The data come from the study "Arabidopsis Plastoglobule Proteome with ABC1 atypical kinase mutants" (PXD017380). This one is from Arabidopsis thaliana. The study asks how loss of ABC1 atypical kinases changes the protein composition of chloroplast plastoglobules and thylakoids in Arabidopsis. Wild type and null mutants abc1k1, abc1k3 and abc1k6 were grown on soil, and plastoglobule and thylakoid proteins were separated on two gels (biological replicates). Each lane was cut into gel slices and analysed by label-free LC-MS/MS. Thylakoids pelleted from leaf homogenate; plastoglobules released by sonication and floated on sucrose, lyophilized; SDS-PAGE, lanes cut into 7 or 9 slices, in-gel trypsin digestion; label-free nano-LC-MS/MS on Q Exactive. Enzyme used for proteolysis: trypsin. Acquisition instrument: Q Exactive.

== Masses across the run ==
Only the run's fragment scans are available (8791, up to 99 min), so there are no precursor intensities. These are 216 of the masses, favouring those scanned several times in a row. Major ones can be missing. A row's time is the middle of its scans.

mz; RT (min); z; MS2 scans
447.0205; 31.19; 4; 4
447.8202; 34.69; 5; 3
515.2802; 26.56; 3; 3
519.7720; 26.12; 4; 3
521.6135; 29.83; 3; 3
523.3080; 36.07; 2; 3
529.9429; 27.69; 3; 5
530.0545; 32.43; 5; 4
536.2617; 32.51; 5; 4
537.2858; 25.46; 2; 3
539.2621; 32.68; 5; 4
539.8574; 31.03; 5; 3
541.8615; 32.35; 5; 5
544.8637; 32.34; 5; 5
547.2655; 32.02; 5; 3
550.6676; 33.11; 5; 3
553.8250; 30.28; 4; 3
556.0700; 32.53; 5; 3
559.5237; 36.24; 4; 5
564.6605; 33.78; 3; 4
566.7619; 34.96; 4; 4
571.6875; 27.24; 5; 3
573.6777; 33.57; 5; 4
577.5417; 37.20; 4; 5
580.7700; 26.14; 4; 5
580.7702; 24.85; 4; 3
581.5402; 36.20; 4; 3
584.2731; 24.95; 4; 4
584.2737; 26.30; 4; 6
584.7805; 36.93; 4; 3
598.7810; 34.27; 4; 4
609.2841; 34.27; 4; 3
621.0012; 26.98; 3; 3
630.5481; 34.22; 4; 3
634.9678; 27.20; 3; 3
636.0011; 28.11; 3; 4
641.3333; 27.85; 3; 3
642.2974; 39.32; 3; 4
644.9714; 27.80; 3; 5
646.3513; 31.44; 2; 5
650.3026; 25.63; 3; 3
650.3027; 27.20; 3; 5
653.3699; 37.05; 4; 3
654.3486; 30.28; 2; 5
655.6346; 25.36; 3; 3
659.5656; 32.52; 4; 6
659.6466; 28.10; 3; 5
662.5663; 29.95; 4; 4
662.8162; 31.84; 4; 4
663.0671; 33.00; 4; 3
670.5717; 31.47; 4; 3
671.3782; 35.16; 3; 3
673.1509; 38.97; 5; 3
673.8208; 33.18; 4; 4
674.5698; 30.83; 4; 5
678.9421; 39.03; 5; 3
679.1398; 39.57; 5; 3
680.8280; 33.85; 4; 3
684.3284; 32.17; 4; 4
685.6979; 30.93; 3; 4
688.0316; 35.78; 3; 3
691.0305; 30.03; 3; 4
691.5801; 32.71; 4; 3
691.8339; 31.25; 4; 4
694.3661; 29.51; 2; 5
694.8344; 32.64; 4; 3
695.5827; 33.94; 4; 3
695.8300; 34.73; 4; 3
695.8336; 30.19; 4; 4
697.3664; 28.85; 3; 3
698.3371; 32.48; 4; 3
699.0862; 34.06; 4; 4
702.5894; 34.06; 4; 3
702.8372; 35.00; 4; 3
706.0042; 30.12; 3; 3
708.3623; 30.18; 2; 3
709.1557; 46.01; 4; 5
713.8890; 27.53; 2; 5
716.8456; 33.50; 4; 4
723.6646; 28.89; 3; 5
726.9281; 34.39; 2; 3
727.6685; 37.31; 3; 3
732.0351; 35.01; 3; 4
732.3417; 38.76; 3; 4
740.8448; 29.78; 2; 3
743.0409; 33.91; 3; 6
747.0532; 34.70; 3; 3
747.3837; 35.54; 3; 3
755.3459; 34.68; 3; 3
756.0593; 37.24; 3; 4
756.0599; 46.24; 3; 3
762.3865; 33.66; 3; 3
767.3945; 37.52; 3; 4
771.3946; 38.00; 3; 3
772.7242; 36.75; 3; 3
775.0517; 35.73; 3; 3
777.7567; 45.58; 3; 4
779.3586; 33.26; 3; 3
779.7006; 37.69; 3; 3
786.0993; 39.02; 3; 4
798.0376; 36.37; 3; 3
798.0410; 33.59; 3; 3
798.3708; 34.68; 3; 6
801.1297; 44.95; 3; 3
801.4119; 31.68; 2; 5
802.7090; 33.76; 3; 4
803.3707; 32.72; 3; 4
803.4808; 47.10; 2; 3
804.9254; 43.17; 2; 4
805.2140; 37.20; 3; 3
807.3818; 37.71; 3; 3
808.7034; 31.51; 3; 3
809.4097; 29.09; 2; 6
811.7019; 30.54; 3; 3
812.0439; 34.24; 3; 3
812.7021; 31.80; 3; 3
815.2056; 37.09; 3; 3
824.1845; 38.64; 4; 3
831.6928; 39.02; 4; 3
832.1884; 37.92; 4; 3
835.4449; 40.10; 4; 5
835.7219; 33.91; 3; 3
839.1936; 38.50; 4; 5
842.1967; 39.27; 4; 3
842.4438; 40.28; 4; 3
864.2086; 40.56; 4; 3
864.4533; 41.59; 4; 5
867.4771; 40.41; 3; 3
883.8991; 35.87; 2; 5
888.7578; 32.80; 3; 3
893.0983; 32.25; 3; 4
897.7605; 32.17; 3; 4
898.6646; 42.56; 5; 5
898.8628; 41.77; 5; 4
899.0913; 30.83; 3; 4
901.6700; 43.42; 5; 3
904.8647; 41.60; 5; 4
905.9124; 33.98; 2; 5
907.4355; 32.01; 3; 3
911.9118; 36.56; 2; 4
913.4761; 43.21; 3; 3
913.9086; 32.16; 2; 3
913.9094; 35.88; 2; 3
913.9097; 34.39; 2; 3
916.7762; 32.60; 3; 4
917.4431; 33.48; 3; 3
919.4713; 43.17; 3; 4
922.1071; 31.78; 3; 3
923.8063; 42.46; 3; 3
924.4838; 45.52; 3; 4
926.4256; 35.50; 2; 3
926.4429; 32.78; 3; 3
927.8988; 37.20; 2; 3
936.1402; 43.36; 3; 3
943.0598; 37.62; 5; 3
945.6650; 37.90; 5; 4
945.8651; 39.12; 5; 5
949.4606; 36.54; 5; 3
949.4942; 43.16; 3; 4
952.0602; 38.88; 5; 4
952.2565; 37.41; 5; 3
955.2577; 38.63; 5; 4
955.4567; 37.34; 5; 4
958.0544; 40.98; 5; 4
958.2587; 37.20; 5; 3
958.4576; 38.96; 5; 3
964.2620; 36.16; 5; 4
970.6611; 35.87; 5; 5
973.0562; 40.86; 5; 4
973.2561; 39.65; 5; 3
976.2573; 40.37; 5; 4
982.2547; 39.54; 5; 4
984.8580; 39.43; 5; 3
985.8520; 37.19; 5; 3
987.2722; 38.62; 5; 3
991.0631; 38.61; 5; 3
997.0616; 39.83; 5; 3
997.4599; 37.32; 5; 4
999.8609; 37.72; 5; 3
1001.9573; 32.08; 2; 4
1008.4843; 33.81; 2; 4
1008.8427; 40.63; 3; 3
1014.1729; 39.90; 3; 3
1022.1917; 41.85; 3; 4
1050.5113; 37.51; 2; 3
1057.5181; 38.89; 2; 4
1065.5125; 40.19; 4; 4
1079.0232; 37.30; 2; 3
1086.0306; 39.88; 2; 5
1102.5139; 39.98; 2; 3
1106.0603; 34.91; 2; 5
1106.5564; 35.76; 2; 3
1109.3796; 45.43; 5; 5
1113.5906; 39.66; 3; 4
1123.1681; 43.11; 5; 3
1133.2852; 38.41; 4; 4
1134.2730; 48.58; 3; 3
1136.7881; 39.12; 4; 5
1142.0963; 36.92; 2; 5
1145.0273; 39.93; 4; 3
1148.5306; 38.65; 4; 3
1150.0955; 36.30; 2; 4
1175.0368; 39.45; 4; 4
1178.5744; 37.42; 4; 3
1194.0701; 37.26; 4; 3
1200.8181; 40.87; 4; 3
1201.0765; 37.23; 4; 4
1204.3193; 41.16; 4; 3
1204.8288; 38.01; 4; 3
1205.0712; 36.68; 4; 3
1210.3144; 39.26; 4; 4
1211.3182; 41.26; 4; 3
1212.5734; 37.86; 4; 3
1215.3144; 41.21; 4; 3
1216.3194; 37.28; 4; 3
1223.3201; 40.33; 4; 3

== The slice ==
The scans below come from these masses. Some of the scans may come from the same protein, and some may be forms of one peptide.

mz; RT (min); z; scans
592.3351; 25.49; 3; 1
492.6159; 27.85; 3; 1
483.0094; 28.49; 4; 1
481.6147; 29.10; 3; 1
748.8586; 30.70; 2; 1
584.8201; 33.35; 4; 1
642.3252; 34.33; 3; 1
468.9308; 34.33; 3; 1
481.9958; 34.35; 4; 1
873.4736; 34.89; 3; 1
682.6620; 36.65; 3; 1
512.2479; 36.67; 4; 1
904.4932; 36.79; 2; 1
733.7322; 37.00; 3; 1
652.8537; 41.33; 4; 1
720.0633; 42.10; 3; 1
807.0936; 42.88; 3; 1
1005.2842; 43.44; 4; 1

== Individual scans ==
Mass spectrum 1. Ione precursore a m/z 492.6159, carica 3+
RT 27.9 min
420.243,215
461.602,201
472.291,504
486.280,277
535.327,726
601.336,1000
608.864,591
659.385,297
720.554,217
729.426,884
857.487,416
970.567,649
First choice: GTTFVLQKETVPR 99%
Source protein: Probable plastid-lipid-associated protein 12, chloroplastic (PAP12, Q8LAP6)
Fragment assignments:
mz,ion
420.243,y7-H2O(2+)
472.291,y4
535.327,y9(2+)
601.336,y5
608.864,y10(2+)
659.385,y11(2+)
729.426,y6
857.487,y7
970.567,y8

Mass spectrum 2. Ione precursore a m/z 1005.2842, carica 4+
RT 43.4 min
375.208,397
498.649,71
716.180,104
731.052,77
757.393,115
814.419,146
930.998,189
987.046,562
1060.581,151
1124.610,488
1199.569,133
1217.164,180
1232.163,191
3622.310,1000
First choice: LIQPLKDKYPNISYADLFQLASATAIEEAGGPDIPMK 60%; alternatively anything else 40%
Source protein: L-ascorbate peroxidase T, chloroplastic (APXT, Q42593), if the peptide is right
Fragment assignments:
mz,ion
375.208,y3
757.393,y7
814.419,y8
987.046,b17(2+)
1060.581,b18(2+)
1124.610,b19(2+)

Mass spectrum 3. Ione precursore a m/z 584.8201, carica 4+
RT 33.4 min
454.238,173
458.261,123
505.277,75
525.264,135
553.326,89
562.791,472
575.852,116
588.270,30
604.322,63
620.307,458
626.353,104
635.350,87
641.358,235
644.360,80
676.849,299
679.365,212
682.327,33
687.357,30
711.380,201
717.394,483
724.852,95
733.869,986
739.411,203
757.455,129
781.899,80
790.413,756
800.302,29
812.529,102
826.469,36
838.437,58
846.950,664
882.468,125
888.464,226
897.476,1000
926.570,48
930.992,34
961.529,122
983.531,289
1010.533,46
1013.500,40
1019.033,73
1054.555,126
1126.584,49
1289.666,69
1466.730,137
First choice: SVLDKTIINLDDRTQVAYGSK 99%
Source protein: Sedoheptulose-1,7-bisphosphatase, chloroplastic (At3g55800, P46283)
Fragment assignments:
mz,ion
454.238,y4
458.261,internal-LDKT
505.277,y9(2+)
525.264,y5
562.791,y10(2+)
620.307,y11(2+)
626.353,b6-H2O
641.358,y17(3+)
644.360,b6
676.849,y12(2+)
717.394,y19(3+)
724.852,y13-H2O(2+)
733.869,y13(2+)
757.455,b7
781.899,y14-NH3(2+)
790.413,y14(2+)
838.437,y15-NH3(2+)
846.950,y15(2+)
888.464,y16-H2O(2+)
897.476,y16(2+)
961.529,y17(2+)
1010.533,y18-NH3(2+)
1019.033,y18(2+)
1466.730,y13

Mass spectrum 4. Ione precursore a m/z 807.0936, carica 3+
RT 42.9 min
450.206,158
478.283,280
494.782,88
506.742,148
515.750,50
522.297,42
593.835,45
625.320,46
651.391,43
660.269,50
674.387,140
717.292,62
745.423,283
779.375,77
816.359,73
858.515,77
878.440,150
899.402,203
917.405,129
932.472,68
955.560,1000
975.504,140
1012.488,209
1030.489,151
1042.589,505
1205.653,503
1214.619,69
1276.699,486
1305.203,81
First choice: AAC(+57.02)DELGVTLIAYSPIAQGALTGK 99%
Source protein: Uncharacterized oxidoreductase At1g06690, chloroplastic (At1g06690, Q94A68)
Fragment assignments:
mz,ion
478.283,y10(2+)
660.269,b6
674.387,y7
717.292,b7
745.423,y8
816.359,b8
858.515,y9
899.402,b9-H2O
917.405,b9
955.560,y10
1012.488,b10-H2O
1030.489,b10
1042.589,y11
1205.653,y12
1214.619,b12
1276.699,y13

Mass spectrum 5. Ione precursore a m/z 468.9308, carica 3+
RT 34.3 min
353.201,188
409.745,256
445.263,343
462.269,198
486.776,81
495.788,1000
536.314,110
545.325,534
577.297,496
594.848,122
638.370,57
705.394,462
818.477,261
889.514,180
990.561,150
First choice: ESVVTALKDSLSR 99%
Source protein: Uncharacterized oxidoreductase At1g06690, chloroplastic (At1g06690, Q94A68)
Fragment assignments:
mz,ion
353.201,y6(2+)
409.745,y7(2+)
445.263,y8(2+)
462.269,y4
486.776,y9-H2O(2+)
495.788,y9(2+)
536.314,y10-H2O(2+)
545.325,y10(2+)
577.297,y5
594.848,y11(2+)
638.370,y12(2+)
705.394,y6
818.477,y7
889.514,y8
990.561,y9

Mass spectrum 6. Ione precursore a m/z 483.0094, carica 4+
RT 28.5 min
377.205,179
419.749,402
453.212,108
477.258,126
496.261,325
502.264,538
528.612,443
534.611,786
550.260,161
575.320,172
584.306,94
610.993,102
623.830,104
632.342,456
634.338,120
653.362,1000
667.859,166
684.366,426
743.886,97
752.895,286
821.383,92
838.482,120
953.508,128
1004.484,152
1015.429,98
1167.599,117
First choice: VIDPHTVDVDGKIYTTR 90%
Source protein: Glutathione reductase, chloroplastic (EMB2360, P42770)
Fragment assignments:
mz,ion
419.749,y7(2+)
453.212,internal-HTVD
477.258,y8(2+)
502.264,y13(3+)
534.611,y14(3+)
550.260,internal-PHTVD
584.306,y10(2+)
653.362,y5
684.366,y12(2+)
743.886,y13-H2O(2+)
752.895,y13(2+)
838.482,y7
953.508,y8
1167.599,y10

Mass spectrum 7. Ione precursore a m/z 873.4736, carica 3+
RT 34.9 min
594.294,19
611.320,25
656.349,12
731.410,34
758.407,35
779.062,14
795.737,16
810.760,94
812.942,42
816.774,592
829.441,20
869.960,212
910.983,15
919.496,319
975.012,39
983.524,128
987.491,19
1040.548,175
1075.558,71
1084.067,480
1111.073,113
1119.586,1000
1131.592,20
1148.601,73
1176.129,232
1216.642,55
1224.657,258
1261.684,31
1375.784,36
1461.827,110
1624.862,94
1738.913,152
First choice: GIPLASNQVNYSLIYRAPEQTGVK 99%
Source protein: Uncharacterized oxidoreductase At1g06690, chloroplastic (At1g06690, Q94A68)
Fragment assignments:
mz,ion
611.320,internal-PLASNQ
731.410,y13(2+)
758.407,y7
812.942,y14(2+)
816.774,y22(3+)
829.441,y8
869.960,y15(2+)
910.983,y16-NH3(2+)
919.496,y16(2+)
975.012,y17-NH3(2+)
983.524,y17(2+)
1040.548,y18(2+)
1075.558,y19-NH3(2+)
1084.067,y19(2+)
1111.073,y20-NH3(2+)
1119.586,y20(2+)
1131.592,y10-NH3
1148.601,y10
1176.129,y21(2+)
1224.657,y22(2+)
1261.684,y11
1461.827,y13
1624.862,y14
1738.913,y15

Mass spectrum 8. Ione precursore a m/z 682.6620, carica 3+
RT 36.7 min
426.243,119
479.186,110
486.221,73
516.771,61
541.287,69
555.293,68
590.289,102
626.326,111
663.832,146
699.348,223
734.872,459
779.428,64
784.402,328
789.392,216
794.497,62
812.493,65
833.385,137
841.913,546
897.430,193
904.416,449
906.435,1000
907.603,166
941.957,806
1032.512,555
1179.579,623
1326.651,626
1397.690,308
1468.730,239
First choice: YAEDVAAFFKDYAEAHAK 99%
Source protein: L-ascorbate peroxidase T, chloroplastic (APXT, Q42593)
Fragment assignments:
mz,ion
426.243,y4
479.186,b4
555.293,y5
590.289,y10(2+)
626.326,y6
663.832,y11(2+)
699.348,y12(2+)
734.872,y13(2+)
784.402,y14(2+)
789.392,y7
841.913,y15(2+)
897.430,y16-H2O(2+)
904.416,y8
906.435,y16(2+)
941.957,y17(2+)
1032.512,y9
1179.579,y10
1326.651,y11
1397.690,y12
1468.730,y13

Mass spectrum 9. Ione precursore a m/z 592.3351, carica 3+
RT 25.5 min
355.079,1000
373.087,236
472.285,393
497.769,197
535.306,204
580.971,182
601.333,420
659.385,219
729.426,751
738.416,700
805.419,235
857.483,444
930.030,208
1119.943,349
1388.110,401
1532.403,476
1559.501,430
Against scan 1, the neutral mass is about 299.16 Da heavier. Shared peaks include that scan's y4, y5, y6, y7 and y11(2+).
First choice: GNKGTTFVLQKETVPR 90%
Source protein: Probable plastid-lipid-associated protein 12, chloroplastic (PAP12, Q8LAP6)
Fragment assignments:
mz,ion
472.285,y4
601.333,y5
659.385,y11(2+)
729.426,y6
738.416,y13(2+)
805.419,b8
857.483,y7

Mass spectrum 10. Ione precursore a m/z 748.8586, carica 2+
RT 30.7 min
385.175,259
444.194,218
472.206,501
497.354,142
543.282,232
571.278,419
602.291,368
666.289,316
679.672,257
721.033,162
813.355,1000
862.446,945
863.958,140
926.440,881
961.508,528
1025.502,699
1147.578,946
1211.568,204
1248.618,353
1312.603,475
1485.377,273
First choice: SPTGEVIFGGETM(+15.99)R 90%
Source protein: Photosystem II CP43 reaction center protein (psbC, P56778)
Fragment assignments:
mz,ion
472.206,b5
571.278,b6
602.291,y6-CH4SO
666.289,y6
813.355,y7
862.446,y8-CH4SO
926.440,y8
961.508,y9-CH4SO
1025.502,y9
1147.578,y11-CH4SO
1211.568,y11
1248.618,y12-CH4SO
1312.603,y12

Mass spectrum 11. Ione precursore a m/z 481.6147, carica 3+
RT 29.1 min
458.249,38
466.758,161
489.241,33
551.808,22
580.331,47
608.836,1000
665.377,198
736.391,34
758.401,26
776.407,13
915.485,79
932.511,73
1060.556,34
First choice: IIGGGLPVGAYGGRR 90%
Source protein: Glutamate-1-semialdehyde 2,1-aminomutase 1, chloroplastic (GSA1, P42799) (or a close relative)
Fragment assignments:
mz,ion
458.249,y9-NH3(2+)
466.758,y9(2+)
551.808,y11(2+)
580.331,y12(2+)
608.836,y13(2+)
665.377,y14(2+)
736.391,y7
915.485,y9-NH3
932.511,y9

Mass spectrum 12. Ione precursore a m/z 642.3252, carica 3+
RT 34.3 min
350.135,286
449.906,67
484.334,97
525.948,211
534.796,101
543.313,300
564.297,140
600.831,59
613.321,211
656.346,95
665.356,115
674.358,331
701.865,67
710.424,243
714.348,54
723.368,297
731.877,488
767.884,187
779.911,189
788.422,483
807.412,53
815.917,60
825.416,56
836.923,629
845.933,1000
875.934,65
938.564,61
First choice: SFDIDFDERLENIRR 99%
Source protein: Tetratricopeptide repeat (TPR)-like superfamily protein (At1g78915, F4IBX5)
Fragment assignments:
mz,ion
350.135,b3
525.948,y12(3+)
534.796,y8-NH3(2+)
543.313,y8(2+)
600.831,y9(2+)
665.356,y10-H2O(2+)
674.358,y10(2+)
723.368,y11-NH3(2+)
731.877,y11(2+)
779.911,y12-NH3(2+)
788.422,y12(2+)
836.923,y13-H2O(2+)
845.933,y13(2+)
875.934,b14(2+)
938.564,y7-H2O

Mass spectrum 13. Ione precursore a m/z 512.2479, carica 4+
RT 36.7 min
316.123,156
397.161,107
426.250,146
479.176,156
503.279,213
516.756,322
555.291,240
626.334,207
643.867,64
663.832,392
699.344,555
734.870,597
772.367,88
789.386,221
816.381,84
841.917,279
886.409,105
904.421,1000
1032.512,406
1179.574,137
Same neutral mass as scan 8, at another charge and at about the same time. Shared peaks include scan 8's y7, y8, y9, y10, y11(2+), y12(2+), y13(2+) and y15(2+).
First choice: YAEDVAAFFKDYAEAHAK 99%
Source protein: L-ascorbate peroxidase T, chloroplastic (APXT, Q42593)
Fragment assignments:
mz,ion
426.250,y4
479.176,b4
516.756,y9(2+)
555.291,y5
626.334,y6
663.832,y11(2+)
699.344,y12(2+)
734.870,y13(2+)
772.367,y7-NH3
789.386,y7
841.917,y15(2+)
886.409,y8-H2O
904.421,y8
1032.512,y9
1179.574,y10

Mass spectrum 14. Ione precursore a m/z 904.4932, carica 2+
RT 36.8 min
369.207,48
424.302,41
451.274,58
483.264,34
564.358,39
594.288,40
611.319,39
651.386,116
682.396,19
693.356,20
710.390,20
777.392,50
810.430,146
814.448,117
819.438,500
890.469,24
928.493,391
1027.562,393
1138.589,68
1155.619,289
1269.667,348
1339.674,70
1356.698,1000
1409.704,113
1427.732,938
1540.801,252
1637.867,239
Relative to scan 7, the neutral mass is about 810.43 Da lighter. Moved by the same mass, divided by the ion's charge: that scan's y13 to 651.386 (y5 here), y14 to 814.448 (y6 here), y15 to 928.493 (y7 here), y22(2+) to 819.438 (y14(2+) here).
First choice: GIPLASNQVNYSLIYR 99%
Source protein: Uncharacterized oxidoreductase At1g06690, chloroplastic (At1g06690, Q94A68)
Fragment assignments:
mz,ion
451.274,y3
564.358,y4
611.319,internal-PLASNQ
651.386,y5
810.430,y14-H2O(2+)
814.448,y6
819.438,y14(2+)
928.493,y7
1027.562,y8
1138.589,y9-NH3
1155.619,y9
1269.667,y10
1356.698,y11
1427.732,y12
1540.801,y13
1637.867,y14

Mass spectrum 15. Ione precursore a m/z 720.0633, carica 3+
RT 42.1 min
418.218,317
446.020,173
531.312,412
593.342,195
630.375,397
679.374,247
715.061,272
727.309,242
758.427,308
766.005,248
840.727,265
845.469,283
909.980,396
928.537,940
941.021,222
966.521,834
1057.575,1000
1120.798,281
First choice: QVIENIFEKEGLQVLGWR 90%
Source protein: Ferredoxin-dependent glutamate synthase 1, chloroplastic/mitochondrial (GLU1, Q9ZNZ7)
Fragment assignments:
mz,ion
418.218,y3
531.312,y4
593.342,y10(2+)
630.375,y5
679.374,b6-H2O
758.427,y6
928.537,y8
1057.575,y9

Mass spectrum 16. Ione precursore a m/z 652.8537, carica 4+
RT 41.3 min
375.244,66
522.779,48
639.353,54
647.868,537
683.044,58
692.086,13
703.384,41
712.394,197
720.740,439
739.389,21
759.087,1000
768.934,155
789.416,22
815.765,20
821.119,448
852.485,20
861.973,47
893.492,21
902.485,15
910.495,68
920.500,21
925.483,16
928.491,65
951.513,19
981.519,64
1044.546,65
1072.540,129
First choice: FWDLRAPWLEPLRGPNGLDLSR 90%
Source protein: Photosystem II CP43 reaction center protein (psbC, P56778)
Fragment assignments:
mz,ion
375.244,y3
639.353,y12-NH3(2+)
647.868,y12(2+)
683.044,y18(3+)
703.384,y13-H2O(2+)
712.394,y13(2+)
720.740,y19(3+)
759.087,y20(3+)
768.934,y14(2+)
789.416,b6
821.119,y21(3+)
861.973,y15(2+)
910.495,y16(2+)
928.491,y9
1044.546,a8
1072.540,b8

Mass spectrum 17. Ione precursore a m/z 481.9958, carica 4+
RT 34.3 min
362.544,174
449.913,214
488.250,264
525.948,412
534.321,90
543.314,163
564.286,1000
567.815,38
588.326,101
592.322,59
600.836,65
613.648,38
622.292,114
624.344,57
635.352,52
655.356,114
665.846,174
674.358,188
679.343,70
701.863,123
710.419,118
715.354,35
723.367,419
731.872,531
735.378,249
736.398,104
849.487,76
Same neutral mass as scan 12, in a different charge state and at about the same time. The peaks in common include scan 12's y8(2+), y9(2+), y10(2+), y11(2+) and y12(3+).
First choice: SFDIDFDERLENIRR 90%
Source protein: Tetratricopeptide repeat (TPR)-like superfamily protein (At1g78915, F4IBX5)
Fragment assignments:
mz,ion
362.544,y8(3+)
449.913,y10(3+)
488.250,y11(3+)
525.948,y12(3+)
543.314,y8(2+)
564.286,y13(3+)
592.322,y9-NH3(2+)
600.836,y9(2+)
665.846,y10-NH3(2+)
674.358,y10(2+)
723.367,y11-NH3(2+)
731.872,y11(2+)

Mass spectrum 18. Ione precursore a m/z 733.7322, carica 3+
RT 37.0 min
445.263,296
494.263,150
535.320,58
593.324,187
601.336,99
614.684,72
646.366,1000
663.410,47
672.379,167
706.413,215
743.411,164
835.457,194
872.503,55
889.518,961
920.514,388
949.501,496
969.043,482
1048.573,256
First choice: FDPPEGIVIENVPEKFVAAK 90%
Source protein: L-ascorbate peroxidase T, chloroplastic (APXT, Q42593)
Fragment assignments:
mz,ion
445.263,y8(2+)
494.263,internal-PPEGI
535.320,y5
601.336,internal-PEKFV
646.366,y18(3+)
663.410,y6
872.503,y8-NH3
889.518,y8
920.514,y17(2+)
969.043,y18(2+)

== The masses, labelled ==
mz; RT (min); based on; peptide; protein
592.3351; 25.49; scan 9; GNKGTTFVLQKETVPR; PAP12
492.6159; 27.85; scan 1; GTTFVLQKETVPR; PAP12
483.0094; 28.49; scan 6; VIDPHTVDVDGKIYTTR; EMB2360
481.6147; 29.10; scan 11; IIGGGLPVGAYGGRR; GSA1 (or a close relative)
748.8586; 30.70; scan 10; SPTGEVIFGGETM(+15.99)R; psbC
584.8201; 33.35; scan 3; SVLDKTIINLDDRTQVAYGSK; At3g55800
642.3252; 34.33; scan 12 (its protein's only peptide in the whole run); SFDIDFDERLENIRR; Tetratricopeptide repeat (TPR)-like superfamily protein (F4IBX5) (rests on one peptide)
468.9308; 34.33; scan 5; ESVVTALKDSLSR; At1g06690
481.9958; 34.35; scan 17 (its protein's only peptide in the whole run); SFDIDFDERLENIRR; Tetratricopeptide repeat (TPR)-like superfamily protein (F4IBX5) (rests on one peptide)
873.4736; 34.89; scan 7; GIPLASNQVNYSLIYRAPEQTGVK; At1g06690
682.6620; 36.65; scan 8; YAEDVAAFFKDYAEAHAK; APXT
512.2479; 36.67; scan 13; YAEDVAAFFKDYAEAHAK; APXT
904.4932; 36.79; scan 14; GIPLASNQVNYSLIYR; At1g06690
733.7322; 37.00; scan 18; FDPPEGIVIENVPEKFVAAK; APXT
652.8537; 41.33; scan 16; FWDLRAPWLEPLRGPNGLDLSR; psbC
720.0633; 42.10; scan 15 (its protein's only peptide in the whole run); QVIENIFEKEGLQVLGWR; GLU1 (rests on one peptide)
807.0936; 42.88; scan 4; AAC(+57.02)DELGVTLIAYSPIAQGALTGK; At1g06690
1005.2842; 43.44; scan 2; LIQPLKDKYPNISYADLFQLASATAIEEAGGPDIPMK (uncertain); APXT, if the peptide is right

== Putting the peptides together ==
- Scans 1 and 9: 2 peptides of Probable plastid-lipid-associated protein 12, chloroplastic (PAP12, Q8LAP6). These scans cover residues 244-259 of its 409 residues.
- Scans 4, 5, 7 and 14: 4 peptides of Uncharacterized oxidoreductase At1g06690, chloroplastic (At1g06690, Q94A68). These scans cover residues 155-167 and 226-273 of its 377 residues.
- Scans 8, 13 and 18: 2 peptides of L-ascorbate peroxidase T, chloroplastic (APXT, Q42593). These scans cover residues 318-335 and 343-362 of its 426 residues. Scan 2 may belong here too.
- Scans 10 and 16: 2 peptides of Photosystem II CP43 reaction center protein (psbC, P56778). These scans cover residues 344-379 of its 473 residues.